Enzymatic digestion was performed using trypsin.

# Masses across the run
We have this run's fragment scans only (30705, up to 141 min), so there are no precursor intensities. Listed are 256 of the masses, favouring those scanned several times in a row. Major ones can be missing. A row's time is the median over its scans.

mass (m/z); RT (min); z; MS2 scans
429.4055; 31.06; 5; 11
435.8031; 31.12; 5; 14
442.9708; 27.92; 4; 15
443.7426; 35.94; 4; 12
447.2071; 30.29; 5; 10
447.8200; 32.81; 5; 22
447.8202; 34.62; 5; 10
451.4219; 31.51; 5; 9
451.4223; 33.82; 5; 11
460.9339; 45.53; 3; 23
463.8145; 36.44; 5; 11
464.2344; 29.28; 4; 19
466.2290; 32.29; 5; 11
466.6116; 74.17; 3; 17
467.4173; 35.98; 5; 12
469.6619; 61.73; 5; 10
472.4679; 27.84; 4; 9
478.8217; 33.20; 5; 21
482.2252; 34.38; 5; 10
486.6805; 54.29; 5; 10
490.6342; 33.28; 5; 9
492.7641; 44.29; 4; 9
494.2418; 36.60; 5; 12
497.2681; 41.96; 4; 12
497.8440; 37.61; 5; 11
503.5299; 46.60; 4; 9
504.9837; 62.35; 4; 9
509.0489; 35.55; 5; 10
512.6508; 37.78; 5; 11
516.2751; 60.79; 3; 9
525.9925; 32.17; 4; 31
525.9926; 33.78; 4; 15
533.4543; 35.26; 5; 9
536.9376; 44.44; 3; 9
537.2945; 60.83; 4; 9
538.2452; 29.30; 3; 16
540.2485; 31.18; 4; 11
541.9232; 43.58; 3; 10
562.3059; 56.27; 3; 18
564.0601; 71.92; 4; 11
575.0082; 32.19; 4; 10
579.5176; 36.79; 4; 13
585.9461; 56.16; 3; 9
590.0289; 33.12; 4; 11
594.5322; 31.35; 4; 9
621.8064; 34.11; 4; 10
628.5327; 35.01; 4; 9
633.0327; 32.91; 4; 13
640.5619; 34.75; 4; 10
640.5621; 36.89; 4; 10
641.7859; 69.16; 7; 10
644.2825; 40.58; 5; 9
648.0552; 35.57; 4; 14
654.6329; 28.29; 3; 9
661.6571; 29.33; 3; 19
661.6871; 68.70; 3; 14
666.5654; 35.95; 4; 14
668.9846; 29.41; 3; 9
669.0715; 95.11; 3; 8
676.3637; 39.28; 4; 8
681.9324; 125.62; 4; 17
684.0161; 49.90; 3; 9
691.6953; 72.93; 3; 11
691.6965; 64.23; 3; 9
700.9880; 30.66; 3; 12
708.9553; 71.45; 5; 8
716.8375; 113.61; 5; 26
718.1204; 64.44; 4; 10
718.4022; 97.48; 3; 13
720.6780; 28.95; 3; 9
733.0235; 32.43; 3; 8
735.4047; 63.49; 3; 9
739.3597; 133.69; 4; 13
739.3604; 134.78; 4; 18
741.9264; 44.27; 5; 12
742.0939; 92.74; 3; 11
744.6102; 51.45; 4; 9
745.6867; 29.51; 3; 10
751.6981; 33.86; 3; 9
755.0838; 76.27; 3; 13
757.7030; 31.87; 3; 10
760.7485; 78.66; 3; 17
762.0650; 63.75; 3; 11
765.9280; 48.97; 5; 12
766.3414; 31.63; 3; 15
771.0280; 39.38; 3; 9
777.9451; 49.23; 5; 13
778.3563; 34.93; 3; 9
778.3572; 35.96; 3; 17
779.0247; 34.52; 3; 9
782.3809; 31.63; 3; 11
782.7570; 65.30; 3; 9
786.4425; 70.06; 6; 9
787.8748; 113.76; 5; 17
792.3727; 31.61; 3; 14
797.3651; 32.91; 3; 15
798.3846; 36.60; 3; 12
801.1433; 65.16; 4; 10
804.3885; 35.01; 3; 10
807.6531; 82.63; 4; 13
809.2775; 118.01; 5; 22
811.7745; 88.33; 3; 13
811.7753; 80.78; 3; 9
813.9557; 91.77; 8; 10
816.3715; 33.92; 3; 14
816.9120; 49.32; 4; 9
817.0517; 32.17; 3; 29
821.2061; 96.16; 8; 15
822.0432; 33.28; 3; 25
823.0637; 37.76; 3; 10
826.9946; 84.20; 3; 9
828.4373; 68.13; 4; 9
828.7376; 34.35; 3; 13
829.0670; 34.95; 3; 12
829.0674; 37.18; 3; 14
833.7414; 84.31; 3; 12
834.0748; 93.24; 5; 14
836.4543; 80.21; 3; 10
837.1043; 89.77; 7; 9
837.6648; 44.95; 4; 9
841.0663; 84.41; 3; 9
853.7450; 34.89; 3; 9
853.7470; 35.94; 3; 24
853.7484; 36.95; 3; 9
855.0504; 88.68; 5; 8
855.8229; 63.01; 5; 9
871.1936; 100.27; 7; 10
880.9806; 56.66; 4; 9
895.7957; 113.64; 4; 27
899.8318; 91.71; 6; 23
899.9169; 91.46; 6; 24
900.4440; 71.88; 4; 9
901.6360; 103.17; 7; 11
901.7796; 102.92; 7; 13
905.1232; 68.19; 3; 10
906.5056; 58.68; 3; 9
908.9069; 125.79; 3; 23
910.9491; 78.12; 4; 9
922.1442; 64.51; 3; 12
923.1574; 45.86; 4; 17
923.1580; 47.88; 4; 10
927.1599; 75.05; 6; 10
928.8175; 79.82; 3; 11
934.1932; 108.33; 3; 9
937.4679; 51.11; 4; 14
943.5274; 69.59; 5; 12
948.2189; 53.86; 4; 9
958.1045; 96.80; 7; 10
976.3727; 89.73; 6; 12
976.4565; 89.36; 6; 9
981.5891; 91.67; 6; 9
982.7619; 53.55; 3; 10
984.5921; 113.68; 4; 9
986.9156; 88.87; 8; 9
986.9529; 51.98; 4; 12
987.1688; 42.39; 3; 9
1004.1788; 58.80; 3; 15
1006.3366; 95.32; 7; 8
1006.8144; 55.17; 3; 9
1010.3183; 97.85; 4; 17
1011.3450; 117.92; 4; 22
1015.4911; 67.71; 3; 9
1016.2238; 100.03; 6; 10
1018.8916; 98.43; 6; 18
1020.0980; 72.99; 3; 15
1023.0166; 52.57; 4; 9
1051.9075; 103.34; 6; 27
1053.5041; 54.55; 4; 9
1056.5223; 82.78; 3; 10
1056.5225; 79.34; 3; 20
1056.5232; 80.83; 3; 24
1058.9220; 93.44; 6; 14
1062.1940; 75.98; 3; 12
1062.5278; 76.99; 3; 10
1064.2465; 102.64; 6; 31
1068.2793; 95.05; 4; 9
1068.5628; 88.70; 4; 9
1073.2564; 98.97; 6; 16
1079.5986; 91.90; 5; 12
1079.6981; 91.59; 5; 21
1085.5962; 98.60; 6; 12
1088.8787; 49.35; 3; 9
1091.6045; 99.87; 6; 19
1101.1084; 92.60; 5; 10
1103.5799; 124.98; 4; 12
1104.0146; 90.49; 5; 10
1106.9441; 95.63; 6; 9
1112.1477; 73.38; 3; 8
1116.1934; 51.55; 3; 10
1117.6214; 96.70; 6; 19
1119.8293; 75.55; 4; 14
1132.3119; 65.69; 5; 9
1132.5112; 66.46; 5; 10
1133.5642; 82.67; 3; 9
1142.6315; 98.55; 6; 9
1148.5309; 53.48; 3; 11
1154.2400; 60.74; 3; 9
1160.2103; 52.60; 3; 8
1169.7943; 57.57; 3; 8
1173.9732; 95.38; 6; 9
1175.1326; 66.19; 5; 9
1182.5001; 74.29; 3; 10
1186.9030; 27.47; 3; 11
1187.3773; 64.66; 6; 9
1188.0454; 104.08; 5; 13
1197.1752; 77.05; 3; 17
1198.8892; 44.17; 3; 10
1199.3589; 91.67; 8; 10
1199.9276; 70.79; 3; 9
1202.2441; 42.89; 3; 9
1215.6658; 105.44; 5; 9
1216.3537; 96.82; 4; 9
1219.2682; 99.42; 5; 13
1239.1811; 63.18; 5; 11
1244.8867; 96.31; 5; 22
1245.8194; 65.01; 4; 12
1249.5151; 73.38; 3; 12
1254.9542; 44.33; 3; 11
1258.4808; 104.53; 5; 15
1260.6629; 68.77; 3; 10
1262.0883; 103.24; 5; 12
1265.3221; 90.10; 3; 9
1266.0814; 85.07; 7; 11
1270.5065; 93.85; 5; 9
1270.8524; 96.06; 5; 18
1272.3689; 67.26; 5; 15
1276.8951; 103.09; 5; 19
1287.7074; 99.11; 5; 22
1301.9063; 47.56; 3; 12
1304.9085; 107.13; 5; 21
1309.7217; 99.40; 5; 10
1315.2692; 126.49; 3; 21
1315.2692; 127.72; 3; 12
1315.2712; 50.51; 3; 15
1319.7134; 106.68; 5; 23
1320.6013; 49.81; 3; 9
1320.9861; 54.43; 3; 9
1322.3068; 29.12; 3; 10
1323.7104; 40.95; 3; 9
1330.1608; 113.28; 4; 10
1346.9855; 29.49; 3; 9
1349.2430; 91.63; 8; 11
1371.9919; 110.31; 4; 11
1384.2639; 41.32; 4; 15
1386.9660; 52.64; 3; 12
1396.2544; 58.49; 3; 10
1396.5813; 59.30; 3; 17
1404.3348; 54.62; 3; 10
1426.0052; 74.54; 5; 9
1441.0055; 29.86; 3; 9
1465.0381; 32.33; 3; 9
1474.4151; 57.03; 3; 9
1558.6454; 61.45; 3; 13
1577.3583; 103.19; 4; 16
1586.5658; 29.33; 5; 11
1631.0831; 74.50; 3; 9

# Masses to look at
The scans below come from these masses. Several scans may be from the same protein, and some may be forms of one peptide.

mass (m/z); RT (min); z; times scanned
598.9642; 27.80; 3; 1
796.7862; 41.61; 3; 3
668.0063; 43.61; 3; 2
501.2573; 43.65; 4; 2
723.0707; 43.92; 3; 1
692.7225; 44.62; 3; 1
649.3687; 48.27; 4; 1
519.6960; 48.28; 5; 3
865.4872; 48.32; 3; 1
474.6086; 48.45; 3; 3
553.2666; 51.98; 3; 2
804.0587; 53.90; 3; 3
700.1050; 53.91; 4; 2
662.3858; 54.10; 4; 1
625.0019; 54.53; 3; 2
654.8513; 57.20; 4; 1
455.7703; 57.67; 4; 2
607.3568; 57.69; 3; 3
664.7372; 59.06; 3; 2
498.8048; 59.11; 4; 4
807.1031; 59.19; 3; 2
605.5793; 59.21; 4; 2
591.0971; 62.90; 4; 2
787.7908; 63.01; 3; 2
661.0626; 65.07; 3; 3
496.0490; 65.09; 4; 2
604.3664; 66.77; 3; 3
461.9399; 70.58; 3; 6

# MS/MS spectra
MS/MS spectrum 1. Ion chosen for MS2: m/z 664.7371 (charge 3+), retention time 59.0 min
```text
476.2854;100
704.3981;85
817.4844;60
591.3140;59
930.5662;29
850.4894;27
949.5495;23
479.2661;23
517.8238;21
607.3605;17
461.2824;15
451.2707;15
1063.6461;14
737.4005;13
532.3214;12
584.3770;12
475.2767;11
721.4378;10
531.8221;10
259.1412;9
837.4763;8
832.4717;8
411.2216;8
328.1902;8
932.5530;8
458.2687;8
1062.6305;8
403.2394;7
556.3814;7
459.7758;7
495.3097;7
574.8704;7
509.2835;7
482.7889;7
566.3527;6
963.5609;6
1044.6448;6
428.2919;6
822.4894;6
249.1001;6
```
Top candidate: LVEHKKDVIILLDSITR, very high
Explained peaks: {"y2-NH3": 259.1412, "int(DVI)": 328.1902, "a4": 451.2707, "y4-H2O": 458.2687, "b8^2+": 475.2767, "y4": 476.2854, "b4": 479.2661, "int(HKKD)": 509.2835, "b9^2+": 531.8221, "b9^2+ isotope": 532.3214, "y5": 591.3140, "b5": 607.3605, "y6": 704.3981, "y7": 817.4844, "a7": 822.4894, "b7-H2O": 832.4717, "b7": 850.4894, "y8": 930.5662, "b8": 949.5495, "b9": 1062.6305}

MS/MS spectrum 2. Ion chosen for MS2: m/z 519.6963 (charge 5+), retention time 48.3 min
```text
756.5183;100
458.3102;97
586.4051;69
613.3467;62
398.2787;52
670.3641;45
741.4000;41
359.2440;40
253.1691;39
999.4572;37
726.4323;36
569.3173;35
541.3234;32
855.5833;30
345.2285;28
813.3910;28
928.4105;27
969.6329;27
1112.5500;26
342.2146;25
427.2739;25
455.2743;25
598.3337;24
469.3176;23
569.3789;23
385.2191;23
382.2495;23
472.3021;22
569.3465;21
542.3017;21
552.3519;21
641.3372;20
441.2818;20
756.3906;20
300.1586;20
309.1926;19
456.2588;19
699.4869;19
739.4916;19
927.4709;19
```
Top candidate: VASKLADLRGQNEDQNVGIKVALR, high
Explained peaks: {"int(LAD)": 300.1586, "y3-NH3": 342.2146, "y3": 359.2440, "int(VGIK)": 398.2787, "y4-NH3": 441.2818, "int(LRGQ)": 455.2743, "int(ADLR)": 456.2588, "y4": 458.3102, "b6-H2O": 552.3519, "y5-NH3": 569.3789, "y5": 586.4051, "y11-NH3^2+": 598.3337, "b19^3+": 670.3641, "y6": 699.4869, "y7-NH3": 739.4916, "y7": 756.5183, "y8": 855.5833, "y9": 969.6329}

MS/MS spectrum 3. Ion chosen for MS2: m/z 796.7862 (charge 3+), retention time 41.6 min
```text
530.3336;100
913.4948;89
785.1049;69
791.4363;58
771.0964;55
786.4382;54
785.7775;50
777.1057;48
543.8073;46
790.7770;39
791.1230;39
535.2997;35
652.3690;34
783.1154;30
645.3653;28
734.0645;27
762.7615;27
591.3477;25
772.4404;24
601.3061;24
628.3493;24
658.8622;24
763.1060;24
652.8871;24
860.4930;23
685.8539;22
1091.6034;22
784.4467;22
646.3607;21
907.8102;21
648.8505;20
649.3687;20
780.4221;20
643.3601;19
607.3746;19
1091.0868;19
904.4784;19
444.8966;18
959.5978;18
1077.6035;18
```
Top candidate: LLSHRPVRDIDRERDLLER, high
Explained peaks: {"y4": 530.3336, "y8-NH3^2+": 535.2997, "y8^2+": 543.8073, "b5": 607.3746, "b11-NH3^2+": 643.3601, "y5": 645.3653, "y10-H2O^2+": 648.8505, "y6-NH3": 784.4467, "prec-H2O^3+": 790.7770, "prec-NH3^3+": 791.1230, "y7-NH3": 913.4948, "b8": 959.5978}

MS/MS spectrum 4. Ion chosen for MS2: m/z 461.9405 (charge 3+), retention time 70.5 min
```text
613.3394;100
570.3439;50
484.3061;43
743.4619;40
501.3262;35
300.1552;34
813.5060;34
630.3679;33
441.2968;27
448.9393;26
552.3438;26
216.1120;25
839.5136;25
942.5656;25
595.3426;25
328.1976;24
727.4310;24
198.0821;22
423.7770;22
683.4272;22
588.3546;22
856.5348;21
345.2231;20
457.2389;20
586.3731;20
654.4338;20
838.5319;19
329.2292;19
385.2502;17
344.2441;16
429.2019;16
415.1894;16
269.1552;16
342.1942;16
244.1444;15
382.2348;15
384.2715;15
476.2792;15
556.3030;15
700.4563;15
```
Top candidate: DVAEILLEGLRR, high
Explained peaks: {"int(VAE)": 300.1552, "b4": 415.1894, "y4-NH3": 484.3061, "y4": 501.3262, "y5-NH3": 613.3394, "y5": 630.3679, "y6": 743.4619, "y7-H2O": 838.5319, "y7-NH3": 839.5136, "y7": 856.5348}

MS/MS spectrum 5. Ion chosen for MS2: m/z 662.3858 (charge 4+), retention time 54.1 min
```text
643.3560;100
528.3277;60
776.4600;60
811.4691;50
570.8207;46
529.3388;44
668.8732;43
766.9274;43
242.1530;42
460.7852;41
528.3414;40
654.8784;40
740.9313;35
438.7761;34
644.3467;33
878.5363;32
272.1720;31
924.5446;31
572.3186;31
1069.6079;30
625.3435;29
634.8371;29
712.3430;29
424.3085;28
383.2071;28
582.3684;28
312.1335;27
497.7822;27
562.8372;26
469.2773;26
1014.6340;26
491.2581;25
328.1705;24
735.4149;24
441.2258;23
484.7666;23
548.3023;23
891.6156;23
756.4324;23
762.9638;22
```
Top candidate: GIAVADTARERPVLTVQLLDKQPR, high
Explained peaks: {"b3": 242.1530, "y2": 272.1720, "y3-NH3": 383.2071, "y4": 528.3277, "b11^2+": 570.8207, "y5-H2O": 625.3435, "y5": 643.3560, "b13^2+": 668.8732, "y6": 756.4324, "b15-H2O^2+": 766.9274}

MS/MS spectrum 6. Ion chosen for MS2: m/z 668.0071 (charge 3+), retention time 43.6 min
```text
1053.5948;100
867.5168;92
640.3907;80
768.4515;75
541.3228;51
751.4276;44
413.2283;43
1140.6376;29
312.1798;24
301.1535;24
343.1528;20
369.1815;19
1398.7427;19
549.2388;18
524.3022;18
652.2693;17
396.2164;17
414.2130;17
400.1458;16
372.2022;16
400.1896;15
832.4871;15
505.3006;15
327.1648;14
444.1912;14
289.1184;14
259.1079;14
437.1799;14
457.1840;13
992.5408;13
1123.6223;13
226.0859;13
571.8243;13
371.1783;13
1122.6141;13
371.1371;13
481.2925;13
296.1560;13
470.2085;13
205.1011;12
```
Top candidate: TMASAAAGSNSWVQVKTHR, very high
Explained peaks: {"a2": 205.1011, "int(SNS)": 289.1184, "int(ASAA)": 301.1535, "y2": 312.1798, "y3": 413.2283, "int(WVQ)": 414.2130, "b5-H2O": 444.1912, "y4-NH3": 524.3022, "y4": 541.3228, "y5": 640.3907, "y6-NH3": 751.4276, "y6": 768.4515, "y7": 867.5168, "y8": 1053.5948, "y9-H2O": 1122.6141, "y9-NH3": 1123.6223, "y9": 1140.6376, "y12": 1398.7427}

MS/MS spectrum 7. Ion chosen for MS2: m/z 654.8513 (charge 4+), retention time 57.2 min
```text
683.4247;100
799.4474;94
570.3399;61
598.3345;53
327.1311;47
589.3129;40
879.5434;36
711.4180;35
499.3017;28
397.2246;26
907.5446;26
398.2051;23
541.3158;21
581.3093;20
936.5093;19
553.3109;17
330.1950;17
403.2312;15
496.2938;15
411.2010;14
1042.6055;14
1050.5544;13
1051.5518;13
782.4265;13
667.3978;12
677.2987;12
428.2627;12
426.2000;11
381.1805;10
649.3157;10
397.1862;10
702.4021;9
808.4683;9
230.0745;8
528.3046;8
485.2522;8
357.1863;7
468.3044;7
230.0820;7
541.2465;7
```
Top candidate: LAAERGIPVYAPDNVNHPLWVER, very high
Explained peaks: {"int(PDN)": 327.1311, "int(PLW)": 397.2246, "y3": 403.2312, "int(PDNV)": 426.2000, "int(PLWV)": 496.2938, "b5": 541.3158, "a6": 570.3399, "b6-NH3": 581.3093, "y4": 589.3129, "b6": 598.3345, "a7": 683.4247, "y5": 702.4021, "b7": 711.4180, "y6-NH3": 782.4265, "y6": 799.4474, "b8": 808.4683, "a9": 879.5434, "b9": 907.5446, "y7": 936.5093, "y8": 1050.5544, "y8 isotope": 1051.5518}

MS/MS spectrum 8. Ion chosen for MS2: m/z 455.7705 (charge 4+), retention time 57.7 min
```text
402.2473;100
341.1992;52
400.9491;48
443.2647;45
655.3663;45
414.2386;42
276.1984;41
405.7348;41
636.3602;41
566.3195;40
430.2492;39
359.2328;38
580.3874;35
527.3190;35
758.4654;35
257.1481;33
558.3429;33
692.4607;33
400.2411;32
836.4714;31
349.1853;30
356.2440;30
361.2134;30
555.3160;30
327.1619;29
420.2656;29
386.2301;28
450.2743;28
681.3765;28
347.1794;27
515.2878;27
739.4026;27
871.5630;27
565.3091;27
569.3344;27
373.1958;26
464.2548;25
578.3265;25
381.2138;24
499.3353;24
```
Top candidate: MKVAKDLVVSLAYQVR, high
Explained peaks: {"b3-H2O": 341.1992, "y3": 402.2473, "int(VAKD)": 414.2386, "b4": 430.2492, "b8^2+": 443.2647, "b5": 558.3429, "y4": 565.3091, "b6-H2O": 655.3663, "y7": 836.4714}

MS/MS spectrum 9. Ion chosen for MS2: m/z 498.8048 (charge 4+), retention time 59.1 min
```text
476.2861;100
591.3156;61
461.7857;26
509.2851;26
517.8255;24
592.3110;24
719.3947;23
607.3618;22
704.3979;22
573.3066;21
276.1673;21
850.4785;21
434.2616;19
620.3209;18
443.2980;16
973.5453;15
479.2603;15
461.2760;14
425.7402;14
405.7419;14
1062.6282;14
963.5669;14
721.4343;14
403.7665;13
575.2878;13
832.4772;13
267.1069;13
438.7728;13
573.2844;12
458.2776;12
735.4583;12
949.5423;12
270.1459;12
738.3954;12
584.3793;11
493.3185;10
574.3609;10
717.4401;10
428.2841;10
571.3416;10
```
The same neutral mass as scan 1, in a different charge state and at about the same time. Recurring here: that scan's b4, b5, b7, b8, b9, y4, y5 and y6.
Top candidate: LVEHKKDVIILLDSITR, very high
Explained peaks: {"int(EH)": 267.1069, "y2": 276.1673, "b7^2+": 425.7402, "y4-H2O": 458.2776, "y4": 476.2861, "b4": 479.2603, "int(HKKD)": 509.2851, "y5-H2O": 573.3066, "y5": 591.3156, "b5": 607.3618, "y6": 704.3979, "b6-H2O": 717.4401, "b6": 735.4583, "b7-H2O": 832.4772, "b7": 850.4785, "b8": 949.5423, "b9": 1062.6282}

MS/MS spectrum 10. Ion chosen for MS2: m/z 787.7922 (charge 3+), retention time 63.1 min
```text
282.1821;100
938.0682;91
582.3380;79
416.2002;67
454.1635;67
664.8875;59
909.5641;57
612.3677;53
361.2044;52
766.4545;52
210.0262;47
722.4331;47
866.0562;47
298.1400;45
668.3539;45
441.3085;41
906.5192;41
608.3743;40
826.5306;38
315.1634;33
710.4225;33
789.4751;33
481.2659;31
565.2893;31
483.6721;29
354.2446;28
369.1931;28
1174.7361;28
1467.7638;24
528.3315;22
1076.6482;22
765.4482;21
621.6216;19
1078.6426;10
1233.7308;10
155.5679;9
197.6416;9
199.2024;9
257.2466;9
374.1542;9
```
Top candidate: NMVAAGSGITLLPALAVPPERKR, low
Explained peaks: {"b4": 416.2002, "y11-H2O^2+": 608.3743, "y6-NH3": 765.4482, "y17^2+": 909.5641, "y18^2+": 938.0682, "y11": 1233.7308}

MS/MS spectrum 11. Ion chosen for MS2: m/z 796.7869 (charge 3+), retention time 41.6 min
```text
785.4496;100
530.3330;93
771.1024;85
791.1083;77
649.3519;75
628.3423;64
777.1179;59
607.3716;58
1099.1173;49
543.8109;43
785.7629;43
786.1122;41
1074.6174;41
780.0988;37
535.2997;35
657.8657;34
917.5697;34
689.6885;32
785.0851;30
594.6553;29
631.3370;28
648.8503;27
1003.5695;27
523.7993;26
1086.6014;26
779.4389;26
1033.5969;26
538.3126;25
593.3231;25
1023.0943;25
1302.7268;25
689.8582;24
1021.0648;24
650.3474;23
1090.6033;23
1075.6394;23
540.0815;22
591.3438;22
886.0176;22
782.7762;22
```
The same precursor as scan 3 and at about the same time. The peaks in common include that scan's b5, y4 and y8^2+.
Top candidate: LLSHRPVRDIDRERDLLER, low
Explained peaks: {"y4": 530.3330, "y8-NH3^2+": 535.2997, "y8^2+": 543.8109, "b5": 607.3716, "y5-NH3": 628.3423, "y10-H2O^2+": 648.8503, "y10-NH3^2+": 649.3519, "y10^2+": 657.8657, "b13-H2O^2+": 785.4496, "prec-NH3^3+": 791.1083, "b9": 1074.6174, "y8": 1086.6014, "b18-NH3^2+": 1099.1173, "b11": 1302.7268}

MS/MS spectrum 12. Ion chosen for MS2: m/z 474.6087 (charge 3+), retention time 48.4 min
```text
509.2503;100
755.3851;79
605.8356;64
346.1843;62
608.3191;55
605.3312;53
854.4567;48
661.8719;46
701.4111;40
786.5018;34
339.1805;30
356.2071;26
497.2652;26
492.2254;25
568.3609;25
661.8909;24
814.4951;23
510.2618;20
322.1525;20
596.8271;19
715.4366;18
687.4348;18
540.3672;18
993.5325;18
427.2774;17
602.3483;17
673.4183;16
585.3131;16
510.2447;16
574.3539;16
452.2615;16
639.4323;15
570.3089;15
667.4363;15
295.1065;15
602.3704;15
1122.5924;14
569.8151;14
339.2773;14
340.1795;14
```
Top candidate: VLAQRVFVYGNR, very high
Explained peaks: {"y3": 346.1843, "int(AQR)": 356.2071, "y4-NH3": 492.2254, "y8-NH3^2+": 497.2652, "y4": 509.2503, "a5": 540.3672, "b5": 568.3609, "y9^2+": 569.8151, "y10-NH3^2+": 596.8271, "y10^2+": 605.3312, "y10^2+ isotope": 605.8356, "y5": 608.3191, "a6": 639.4323, "y11^2+": 661.8719, "b6": 667.4363, "y6": 755.3851, "a7": 786.5018, "b7": 814.4951, "y7": 854.4567, "y8-NH3": 993.5325}

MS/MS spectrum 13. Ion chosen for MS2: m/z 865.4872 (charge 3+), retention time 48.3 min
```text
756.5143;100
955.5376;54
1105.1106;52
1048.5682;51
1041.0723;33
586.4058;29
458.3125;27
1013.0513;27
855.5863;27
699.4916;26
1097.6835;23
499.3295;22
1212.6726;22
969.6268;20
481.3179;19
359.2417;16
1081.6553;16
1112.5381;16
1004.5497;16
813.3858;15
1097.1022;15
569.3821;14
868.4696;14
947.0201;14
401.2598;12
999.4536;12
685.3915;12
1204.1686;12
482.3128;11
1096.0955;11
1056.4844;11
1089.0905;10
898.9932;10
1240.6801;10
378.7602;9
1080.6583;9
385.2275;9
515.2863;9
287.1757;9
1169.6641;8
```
The same neutral mass as scan 2, at another charge and at about the same time. The peaks in common include scan 2's y3, y4, y5, y6, y7, y8 and y9.
Top candidate: VASKLADLRGQNEDQNVGIKVALR, very high
Explained peaks: {"y3": 359.2417, "y7^2+": 378.7602, "y4": 458.3125, "b5-H2O": 481.3179, "b5": 499.3295, "y5-NH3": 569.3821, "y5": 586.4058, "b7": 685.3915, "y6": 699.4916, "y7": 756.5143, "y8": 855.5863, "y16^2+": 898.9932, "y17-NH3^2+": 947.0201, "y17^2+": 955.5376, "y9": 969.6268, "y18^2+": 1013.0513, "y19^2+": 1048.5682, "y10-NH3": 1080.6583, "y10": 1097.6835, "y20^2+": 1105.1106, "y22-NH3^2+": 1204.1686, "y22^2+": 1212.6726}

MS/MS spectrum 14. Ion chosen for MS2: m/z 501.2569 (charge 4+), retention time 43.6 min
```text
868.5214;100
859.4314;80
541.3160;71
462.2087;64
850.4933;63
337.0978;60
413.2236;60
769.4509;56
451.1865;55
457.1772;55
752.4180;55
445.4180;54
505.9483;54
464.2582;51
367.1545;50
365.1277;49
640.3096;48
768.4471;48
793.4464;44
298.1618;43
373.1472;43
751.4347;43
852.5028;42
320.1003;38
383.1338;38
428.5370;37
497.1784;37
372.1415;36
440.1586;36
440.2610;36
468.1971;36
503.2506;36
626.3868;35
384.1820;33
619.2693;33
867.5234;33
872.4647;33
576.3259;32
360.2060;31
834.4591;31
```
The same neutral mass as scan 6, in a different charge state and at about the same time. The peaks in common include scan 6's y3, y4, y6 and y7.
Top candidate: TMASAAAGSNSWVQVKTHR, high
Explained peaks: {"b4-H2O": 373.1472, "y3": 413.2236, "b5": 462.2087, "y4": 541.3160, "y6-NH3": 751.4347, "y6": 768.4471, "y7-NH3": 850.4933, "y7": 867.5234}

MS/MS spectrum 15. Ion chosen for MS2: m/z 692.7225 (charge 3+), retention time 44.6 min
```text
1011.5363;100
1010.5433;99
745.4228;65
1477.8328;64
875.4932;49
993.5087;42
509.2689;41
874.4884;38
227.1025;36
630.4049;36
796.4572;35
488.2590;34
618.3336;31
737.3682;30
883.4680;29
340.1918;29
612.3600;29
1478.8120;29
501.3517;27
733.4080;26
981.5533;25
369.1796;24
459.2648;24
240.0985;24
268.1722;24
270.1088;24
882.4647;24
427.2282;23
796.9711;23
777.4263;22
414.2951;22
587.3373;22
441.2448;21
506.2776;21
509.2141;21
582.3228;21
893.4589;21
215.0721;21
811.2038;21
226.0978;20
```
Top candidate: VAESVIPEIKHQDEVRVK, high
Explained peaks: {"b4-H2O": 369.1796, "y4": 501.3517, "y5": 630.4049, "int(PEIKHQ)": 733.4080, "y6": 745.4228, "y8-NH3": 993.5087, "y8": 1010.5433, "y12": 1477.8328}

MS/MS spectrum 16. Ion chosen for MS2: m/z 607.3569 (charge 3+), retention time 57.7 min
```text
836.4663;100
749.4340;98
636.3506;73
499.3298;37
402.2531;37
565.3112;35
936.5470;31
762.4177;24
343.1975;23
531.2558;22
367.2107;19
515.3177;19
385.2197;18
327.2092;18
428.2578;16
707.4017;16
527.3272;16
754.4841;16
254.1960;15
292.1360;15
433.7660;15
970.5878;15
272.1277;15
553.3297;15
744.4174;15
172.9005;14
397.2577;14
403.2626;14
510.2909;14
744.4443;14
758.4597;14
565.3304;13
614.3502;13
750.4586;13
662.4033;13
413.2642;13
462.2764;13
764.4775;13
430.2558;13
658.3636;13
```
Same neutral mass as scan 8, at another charge and at about the same time. Shared peaks include that scan's b4, y3, y4 and y7.
Top candidate: MKVAKDLVVSLAYQVR, high
Explained peaks: {"y3-NH3": 385.2197, "y3": 402.2531, "b4": 430.2558, "y4": 565.3112, "y5": 636.3506, "y6": 749.4340, "y7": 836.4663}

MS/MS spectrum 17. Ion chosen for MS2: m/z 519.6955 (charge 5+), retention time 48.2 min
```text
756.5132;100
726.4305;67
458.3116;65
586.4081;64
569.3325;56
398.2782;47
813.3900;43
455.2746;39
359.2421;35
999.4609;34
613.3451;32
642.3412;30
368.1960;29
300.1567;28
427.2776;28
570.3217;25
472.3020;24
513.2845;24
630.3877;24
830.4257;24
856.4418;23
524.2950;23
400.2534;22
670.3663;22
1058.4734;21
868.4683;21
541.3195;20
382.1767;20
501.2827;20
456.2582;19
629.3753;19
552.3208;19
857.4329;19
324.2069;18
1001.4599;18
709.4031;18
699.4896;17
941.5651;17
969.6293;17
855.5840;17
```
Same neutral mass as scan 13, in a different charge state and at about the same time. The peaks in common include scan 13's y3, y4, y5, y6, y7, y8 and y9.
Top candidate: VASKLADLRGQNEDQNVGIKVALR, high
Explained peaks: {"int(LAD)": 300.1567, "y3": 359.2421, "int(VGIK)": 398.2782, "int(LRGQ)": 455.2746, "int(ADLR)": 456.2582, "y4": 458.3116, "y5": 586.4081, "y6": 699.4896, "y7": 756.5132, "y8": 855.5840, "y9": 969.6293}

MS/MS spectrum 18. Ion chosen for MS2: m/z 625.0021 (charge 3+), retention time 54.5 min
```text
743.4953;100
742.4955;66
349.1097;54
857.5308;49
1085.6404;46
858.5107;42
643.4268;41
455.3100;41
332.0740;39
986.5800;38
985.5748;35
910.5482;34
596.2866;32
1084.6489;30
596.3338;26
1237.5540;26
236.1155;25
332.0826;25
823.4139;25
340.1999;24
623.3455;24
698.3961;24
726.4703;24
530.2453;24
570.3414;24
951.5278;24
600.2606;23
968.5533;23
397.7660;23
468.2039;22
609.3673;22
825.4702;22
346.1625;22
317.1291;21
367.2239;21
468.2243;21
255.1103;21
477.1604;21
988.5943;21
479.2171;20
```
Top candidate: IAAGC(+57.02)GMQVQDVNRLLK, high
Explained peaks: {"int(GMQ)": 317.1291, "int(C(+57.02)GMQ)": 477.1604, "b6": 530.2453, "y5": 643.4268, "y6": 742.4955, "y7": 857.5308, "y8-NH3": 968.5533, "y8": 985.5748, "y8 isotope": 986.5800, "y9": 1084.6489}

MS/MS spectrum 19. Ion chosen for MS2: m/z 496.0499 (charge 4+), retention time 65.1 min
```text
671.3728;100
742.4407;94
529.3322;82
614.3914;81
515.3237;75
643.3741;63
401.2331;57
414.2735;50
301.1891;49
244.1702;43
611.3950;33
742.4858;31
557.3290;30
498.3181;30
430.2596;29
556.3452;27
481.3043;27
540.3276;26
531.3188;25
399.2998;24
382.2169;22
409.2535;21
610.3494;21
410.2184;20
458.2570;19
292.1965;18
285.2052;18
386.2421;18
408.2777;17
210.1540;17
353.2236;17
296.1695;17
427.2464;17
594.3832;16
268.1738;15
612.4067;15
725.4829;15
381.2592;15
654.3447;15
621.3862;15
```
Top candidate: MLRGVNVLADAVKVTLGPK, very high
Explained peaks: {"y2": 244.1702, "y3": 301.1891, "b3": 401.2331, "y4": 414.2735, "int(RGVN)": 427.2464, "a4": 430.2596, "b4": 458.2570, "y5": 515.3237, "a5": 529.3322, "b5": 557.3290, "y6": 614.3914, "a6": 643.3741, "b6-NH3": 654.3447, "b6": 671.3728, "y7": 742.4858}

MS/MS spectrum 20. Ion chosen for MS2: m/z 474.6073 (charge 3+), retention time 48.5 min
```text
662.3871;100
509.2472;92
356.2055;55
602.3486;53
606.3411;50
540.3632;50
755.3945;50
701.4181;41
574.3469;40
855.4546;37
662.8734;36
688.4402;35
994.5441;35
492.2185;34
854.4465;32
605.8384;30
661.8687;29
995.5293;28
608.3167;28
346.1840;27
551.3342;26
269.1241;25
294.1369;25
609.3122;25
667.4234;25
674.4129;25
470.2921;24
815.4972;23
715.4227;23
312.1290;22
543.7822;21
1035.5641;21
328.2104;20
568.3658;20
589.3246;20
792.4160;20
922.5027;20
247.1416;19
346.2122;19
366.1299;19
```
Same precursor as scan 12 and at about the same time. The peaks in common include that scan's b5, b6, y3, y4, y5, y6, y7 and y11^2+.
Top candidate: VLAQRVFVYGNR, very high
Explained peaks: {"y3": 346.1840, "int(VFV)": 346.2122, "int(AQR)": 356.2055, "y4-NH3": 492.2185, "y4": 509.2472, "a5": 540.3632, "b5-NH3": 551.3342, "b5": 568.3658, "y5": 608.3167, "y11^2+": 661.8687, "b6": 667.4234, "y6": 755.3945, "y7": 854.4465}

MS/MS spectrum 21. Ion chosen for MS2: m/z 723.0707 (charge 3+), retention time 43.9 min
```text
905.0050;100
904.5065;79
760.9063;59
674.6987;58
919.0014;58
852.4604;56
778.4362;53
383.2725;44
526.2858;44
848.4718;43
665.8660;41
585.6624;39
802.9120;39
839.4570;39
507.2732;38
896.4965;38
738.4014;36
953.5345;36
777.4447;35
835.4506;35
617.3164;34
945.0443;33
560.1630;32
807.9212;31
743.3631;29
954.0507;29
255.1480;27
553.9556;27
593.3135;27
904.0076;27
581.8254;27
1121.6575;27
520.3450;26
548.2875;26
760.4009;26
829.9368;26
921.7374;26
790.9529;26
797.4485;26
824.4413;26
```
Top candidate: RILHAADATGREVETTLVSK, high
Explained peaks: {"b3": 383.2725, "b4": 520.3450, "b11^2+": 581.8254, "b14^2+": 760.4009, "b7": 777.4447, "y16^2+": 824.4413, "b8": 848.4718, "b16-H2O^2+": 852.4604}

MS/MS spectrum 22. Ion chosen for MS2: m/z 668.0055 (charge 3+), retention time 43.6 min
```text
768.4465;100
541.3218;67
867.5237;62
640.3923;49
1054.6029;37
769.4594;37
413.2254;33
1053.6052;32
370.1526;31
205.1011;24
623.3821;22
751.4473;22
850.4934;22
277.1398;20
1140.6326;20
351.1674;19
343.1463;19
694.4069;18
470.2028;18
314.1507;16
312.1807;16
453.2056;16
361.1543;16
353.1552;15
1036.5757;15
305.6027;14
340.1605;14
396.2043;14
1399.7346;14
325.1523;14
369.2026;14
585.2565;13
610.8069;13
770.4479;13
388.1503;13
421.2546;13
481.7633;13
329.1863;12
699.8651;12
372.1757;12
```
Same neutral mass as scan 14, at another charge and at about the same time. Shared peaks include scan 14's y3, y4, y6 and y7.
Top candidate: TMASAAAGSNSWVQVKTHR, very high
Explained peaks: {"a2": 205.1011, "y2": 312.1807, "int(MASA)": 361.1543, "y3-NH3": 396.2043, "y3": 413.2254, "y4": 541.3218, "y5": 640.3923, "y12^2+": 699.8651, "y6": 768.4465, "y7-NH3": 850.4934, "y7": 867.5237, "y8-NH3": 1036.5757, "y8": 1053.6052, "y8 isotope": 1054.6029, "y9": 1140.6326}

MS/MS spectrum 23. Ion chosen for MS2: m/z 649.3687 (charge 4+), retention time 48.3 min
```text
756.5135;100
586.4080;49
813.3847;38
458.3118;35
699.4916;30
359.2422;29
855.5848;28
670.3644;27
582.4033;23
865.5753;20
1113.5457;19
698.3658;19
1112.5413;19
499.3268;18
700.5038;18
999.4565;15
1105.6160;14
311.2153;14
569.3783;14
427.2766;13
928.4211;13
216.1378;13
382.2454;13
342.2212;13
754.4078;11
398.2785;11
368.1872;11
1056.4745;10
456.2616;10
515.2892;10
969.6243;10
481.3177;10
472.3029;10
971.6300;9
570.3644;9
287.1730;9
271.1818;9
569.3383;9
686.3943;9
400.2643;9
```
Same neutral mass as scan 2, at another charge and at about the same time. The peaks in common include scan 2's y3, y4, y5, y6, y7, y8 and y9.
Top candidate: VASKLADLRGQNEDQNVGIKVALR, high
Explained peaks: {"int(SK)": 216.1378, "int(ASK)": 287.1730, "y3": 359.2422, "int(VGIK)": 398.2785, "int(ADLR)": 456.2616, "y4": 458.3118, "b5-H2O": 481.3177, "b5": 499.3268, "y5-NH3": 569.3783, "b6": 570.3644, "y5": 586.4080, "y6": 699.4916, "y7": 756.5135, "y8": 855.5848, "y9": 969.6243}

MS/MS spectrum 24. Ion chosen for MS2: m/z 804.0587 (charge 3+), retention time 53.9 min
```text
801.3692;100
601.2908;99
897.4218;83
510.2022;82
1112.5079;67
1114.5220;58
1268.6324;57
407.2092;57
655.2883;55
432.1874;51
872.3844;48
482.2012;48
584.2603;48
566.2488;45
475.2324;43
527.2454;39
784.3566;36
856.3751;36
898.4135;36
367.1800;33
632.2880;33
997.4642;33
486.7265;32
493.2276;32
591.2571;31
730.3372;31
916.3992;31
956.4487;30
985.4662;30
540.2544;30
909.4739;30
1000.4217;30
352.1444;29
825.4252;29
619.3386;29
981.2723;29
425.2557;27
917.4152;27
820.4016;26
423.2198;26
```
Top candidate: LEYRGYDSAGLAVVDAEGHMTR, high
Explained peaks: {"y3": 407.2092, "y4-NH3": 527.2454, "y5-NH3": 584.2603, "y5": 601.2908, "y6": 730.3372, "y7": 801.3692, "b7": 897.4218, "y8": 916.3992, "y9-H2O": 997.4642, "b10": 1112.5079}

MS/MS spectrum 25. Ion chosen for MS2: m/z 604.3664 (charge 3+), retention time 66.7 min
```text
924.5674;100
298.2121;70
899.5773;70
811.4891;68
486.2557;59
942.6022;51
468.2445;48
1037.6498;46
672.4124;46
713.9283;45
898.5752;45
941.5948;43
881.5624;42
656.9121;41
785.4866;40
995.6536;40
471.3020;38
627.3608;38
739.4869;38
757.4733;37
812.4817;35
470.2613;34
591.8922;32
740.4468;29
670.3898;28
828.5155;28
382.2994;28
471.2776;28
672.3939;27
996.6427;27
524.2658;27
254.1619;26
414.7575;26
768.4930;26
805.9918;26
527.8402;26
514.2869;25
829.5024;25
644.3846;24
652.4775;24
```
Top candidate: ISALDEKLLALLAERR, very high
Explained peaks: {"int(LLA)": 298.2121, "y7^2+": 414.7575, "y8^2+": 471.3020, "int(LDEK)": 486.2557, "y9^2+": 527.8402, "y10^2+": 591.8922, "y5-NH3": 627.3608, "y5": 644.3846, "y12^2+": 713.9283, "y6-NH3": 740.4468, "y6": 757.4733, "y14^2+": 805.9918, "y7-NH3": 811.4891, "y7": 828.5155, "y8-NH3": 924.5674, "y8": 941.5948, "y8 isotope": 942.6022, "y9-NH3": 1037.6498}

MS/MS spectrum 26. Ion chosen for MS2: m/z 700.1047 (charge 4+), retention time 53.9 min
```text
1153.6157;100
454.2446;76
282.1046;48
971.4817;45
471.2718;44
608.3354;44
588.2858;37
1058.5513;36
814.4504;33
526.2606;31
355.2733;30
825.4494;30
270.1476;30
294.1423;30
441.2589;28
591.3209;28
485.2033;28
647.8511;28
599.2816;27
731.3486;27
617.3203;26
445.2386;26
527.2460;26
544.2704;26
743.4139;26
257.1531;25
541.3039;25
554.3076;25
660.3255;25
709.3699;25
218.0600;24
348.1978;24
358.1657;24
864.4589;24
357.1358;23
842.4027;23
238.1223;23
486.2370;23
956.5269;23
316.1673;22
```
Top candidate: AGC(+57.02)RVANLEFNQFHPTALYHPQAR, low
Explained peaks: {"int(PTA)": 270.1476, "int(ALY)": 348.1978, "int(RVAN)": 441.2589, "y4-NH3": 454.2446, "y4": 471.2718, "b9^2+": 486.2370, "b5-H2O": 526.2606, "b5-NH3": 527.2460, "b5": 544.2704, "y5": 608.3354, "b9": 971.4817, "y10": 1153.6157}

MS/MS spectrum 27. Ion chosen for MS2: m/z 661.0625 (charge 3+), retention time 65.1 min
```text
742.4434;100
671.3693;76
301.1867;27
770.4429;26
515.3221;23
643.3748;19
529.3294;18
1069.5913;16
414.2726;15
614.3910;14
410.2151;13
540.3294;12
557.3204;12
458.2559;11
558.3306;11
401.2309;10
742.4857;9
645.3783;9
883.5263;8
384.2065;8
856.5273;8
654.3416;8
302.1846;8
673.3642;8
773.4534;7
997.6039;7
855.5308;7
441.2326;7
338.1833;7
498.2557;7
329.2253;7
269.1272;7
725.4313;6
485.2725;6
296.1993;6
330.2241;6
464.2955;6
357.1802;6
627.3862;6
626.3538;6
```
Same neutral mass as scan 19, at another charge and at about the same time. The peaks in common include scan 19's b4, b5, b6, y3, y4, y5, y6 and y7.
Top candidate: MLRGVNVLADAVKVTLGPK, very high
Explained peaks: {"y3": 301.1867, "int(ADAV)": 357.1802, "b3-NH3": 384.2065, "b3": 401.2309, "y4": 414.2726, "b4-NH3": 441.2326, "b4": 458.2559, "y5": 515.3221, "a5": 529.3294, "b5": 557.3204, "y6": 614.3910, "a6": 643.3748, "b6-NH3": 654.3416, "b6": 671.3693, "b14-NH3^2+": 725.4313, "a7": 742.4434, "y7": 742.4857, "b7": 770.4429, "a8": 855.5308, "a8 isotope": 856.5273, "b8": 883.5263, "b10": 1069.5913}

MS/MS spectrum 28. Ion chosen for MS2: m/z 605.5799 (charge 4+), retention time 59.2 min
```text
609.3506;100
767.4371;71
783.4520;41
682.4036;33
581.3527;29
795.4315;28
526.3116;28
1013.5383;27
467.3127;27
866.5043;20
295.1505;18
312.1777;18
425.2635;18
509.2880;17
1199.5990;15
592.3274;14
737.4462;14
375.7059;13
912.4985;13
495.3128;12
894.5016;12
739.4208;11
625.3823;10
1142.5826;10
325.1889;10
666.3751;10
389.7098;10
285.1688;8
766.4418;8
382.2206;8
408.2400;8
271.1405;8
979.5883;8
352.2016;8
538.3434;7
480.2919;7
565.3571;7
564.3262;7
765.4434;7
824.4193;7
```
Top candidate: GRAPLNWVLVNGETETGVTLHR, very high
Explained peaks: {"int(VNG)": 271.1405, "b3": 285.1688, "y2-NH3": 295.1505, "y2": 312.1777, "int(PLN)": 325.1889, "int(TLH)": 352.2016, "b4": 382.2206, "b7-NH3^2+": 389.7098, "y3-NH3": 408.2400, "y3": 425.2635, "a5": 467.3127, "b5": 495.3128, "y4-NH3": 509.2880, "y4": 526.3116, "a6": 581.3527, "b6-NH3": 592.3274, "b6": 609.3506, "y5": 625.3823, "y6": 682.4036, "y7-H2O": 765.4434, "a7": 767.4371, "y7": 783.4520, "b7": 795.4315, "a8": 866.5043, "b8": 894.5016, "y8": 912.4985, "y9": 1013.5383, "y10": 1142.5826, "y11": 1199.5990}

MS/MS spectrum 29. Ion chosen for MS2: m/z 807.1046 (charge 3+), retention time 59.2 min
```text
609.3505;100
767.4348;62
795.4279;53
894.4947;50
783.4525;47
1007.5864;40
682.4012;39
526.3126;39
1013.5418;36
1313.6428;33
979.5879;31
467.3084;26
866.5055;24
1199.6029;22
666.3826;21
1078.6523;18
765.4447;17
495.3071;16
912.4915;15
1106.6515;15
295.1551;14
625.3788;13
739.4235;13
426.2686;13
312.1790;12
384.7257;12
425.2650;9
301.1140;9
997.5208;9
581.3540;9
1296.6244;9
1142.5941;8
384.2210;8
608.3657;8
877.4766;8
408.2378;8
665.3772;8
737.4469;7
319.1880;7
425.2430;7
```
Same neutral mass as scan 28, in a different charge state and at about the same time. The peaks in common include scan 28's y4, y5, y6, y7, y8, y9, y10 and y11.
Top candidate: GRAPLNWVLVNGETETGVTLHR, very high
Explained peaks: {"y2-NH3": 295.1551, "int(NGE)": 301.1140, "y2": 312.1790, "y3-NH3": 408.2378, "y3": 425.2650, "a5": 467.3084, "b5": 495.3071, "y4": 526.3126, "a6": 581.3540, "b6": 609.3505, "y5": 625.3788, "y6-NH3": 665.3772, "y6": 682.4012, "y7-H2O": 765.4447, "a7": 767.4348, "y7": 783.4525, "b7": 795.4279, "a8": 866.5055, "b8-NH3": 877.4766, "b8": 894.4947, "y8": 912.4915, "a9": 979.5879, "b9": 1007.5864, "y9": 1013.5418, "a10": 1078.6523, "b10": 1106.6515, "y10": 1142.5941, "y11": 1199.6029, "y12-NH3": 1296.6244, "y12": 1313.6428}

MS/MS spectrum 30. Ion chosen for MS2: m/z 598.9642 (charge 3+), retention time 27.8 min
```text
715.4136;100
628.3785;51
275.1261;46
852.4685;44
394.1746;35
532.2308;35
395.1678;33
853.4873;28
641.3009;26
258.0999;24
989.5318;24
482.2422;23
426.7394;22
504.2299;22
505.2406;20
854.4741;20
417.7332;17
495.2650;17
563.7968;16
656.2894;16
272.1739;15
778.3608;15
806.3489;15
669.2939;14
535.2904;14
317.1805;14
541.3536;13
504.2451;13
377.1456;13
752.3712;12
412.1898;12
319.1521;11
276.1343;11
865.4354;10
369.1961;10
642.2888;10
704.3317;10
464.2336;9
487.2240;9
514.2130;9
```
Top candidate: no confident match

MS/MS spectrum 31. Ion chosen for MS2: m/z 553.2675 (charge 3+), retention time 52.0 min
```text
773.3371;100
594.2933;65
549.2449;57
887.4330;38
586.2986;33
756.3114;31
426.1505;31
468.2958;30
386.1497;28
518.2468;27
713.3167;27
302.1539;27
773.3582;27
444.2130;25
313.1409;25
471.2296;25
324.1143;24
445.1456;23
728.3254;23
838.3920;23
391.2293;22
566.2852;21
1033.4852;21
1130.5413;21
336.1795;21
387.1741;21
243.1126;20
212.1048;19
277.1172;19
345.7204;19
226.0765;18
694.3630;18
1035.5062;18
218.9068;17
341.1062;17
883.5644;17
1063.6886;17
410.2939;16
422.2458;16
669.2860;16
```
Top candidate: NQDLGPFISHEMNR, high
Explained peaks: {"b2": 243.1126, "b3-NH3": 341.1062, "y6^2+": 387.1741, "y4": 549.2449, "y10^2+": 594.2933, "y5-NH3": 669.2860, "y6-NH3": 756.3114, "y6": 773.3371, "y8": 1033.4852, "y9": 1130.5413}

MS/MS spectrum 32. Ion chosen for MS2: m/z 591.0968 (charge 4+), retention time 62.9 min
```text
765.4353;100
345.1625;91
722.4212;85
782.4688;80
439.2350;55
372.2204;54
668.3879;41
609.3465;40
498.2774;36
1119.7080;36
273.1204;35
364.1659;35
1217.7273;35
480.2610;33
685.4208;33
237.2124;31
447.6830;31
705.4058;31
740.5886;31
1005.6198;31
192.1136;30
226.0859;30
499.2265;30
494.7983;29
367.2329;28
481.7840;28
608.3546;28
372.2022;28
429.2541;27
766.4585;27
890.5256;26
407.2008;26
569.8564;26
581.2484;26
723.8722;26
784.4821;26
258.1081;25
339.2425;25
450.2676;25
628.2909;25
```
Top candidate: NMVAAGSGITLLPALAVPPERKR, low
Explained peaks: {"int(AGSG)": 273.1204, "b3": 345.1625, "int(PPERK)": 608.3546, "y5-NH3": 668.3879, "y5": 685.4208, "y6-NH3": 765.4353, "y6": 782.4688}

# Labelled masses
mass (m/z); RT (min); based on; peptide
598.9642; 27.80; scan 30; not assigned
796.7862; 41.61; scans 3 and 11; LLSHRPVRDIDRERDLLER
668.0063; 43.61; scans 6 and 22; TMASAAAGSNSWVQVKTHR
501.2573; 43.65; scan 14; TMASAAAGSNSWVQVKTHR
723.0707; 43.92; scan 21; RILHAADATGREVETTLVSK
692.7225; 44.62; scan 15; VAESVIPEIKHQDEVRVK
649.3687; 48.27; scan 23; VASKLADLRGQNEDQNVGIKVALR
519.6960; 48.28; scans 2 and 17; VASKLADLRGQNEDQNVGIKVALR
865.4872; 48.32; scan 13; VASKLADLRGQNEDQNVGIKVALR
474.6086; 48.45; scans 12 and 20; VLAQRVFVYGNR
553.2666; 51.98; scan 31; NQDLGPFISHEMNR
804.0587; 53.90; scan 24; LEYRGYDSAGLAVVDAEGHMTR
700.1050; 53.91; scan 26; AGC(+57.02)RVANLEFNQFHPTALYHPQAR (uncertain)
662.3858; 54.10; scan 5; GIAVADTARERPVLTVQLLDKQPR
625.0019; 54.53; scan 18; IAAGC(+57.02)GMQVQDVNRLLK
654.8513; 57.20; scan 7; LAAERGIPVYAPDNVNHPLWVER
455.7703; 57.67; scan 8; MKVAKDLVVSLAYQVR
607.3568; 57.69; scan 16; MKVAKDLVVSLAYQVR
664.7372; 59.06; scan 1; LVEHKKDVIILLDSITR
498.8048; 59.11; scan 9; LVEHKKDVIILLDSITR
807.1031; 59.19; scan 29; GRAPLNWVLVNGETETGVTLHR
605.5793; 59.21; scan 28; GRAPLNWVLVNGETETGVTLHR
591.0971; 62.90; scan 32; NMVAAGSGITLLPALAVPPERKR (uncertain)
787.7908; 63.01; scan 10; NMVAAGSGITLLPALAVPPERKR (uncertain)
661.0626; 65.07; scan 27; MLRGVNVLADAVKVTLGPK
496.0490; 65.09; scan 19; MLRGVNVLADAVKVTLGPK
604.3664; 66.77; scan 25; ISALDEKLLALLAERR
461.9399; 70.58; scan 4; DVAEILLEGLRR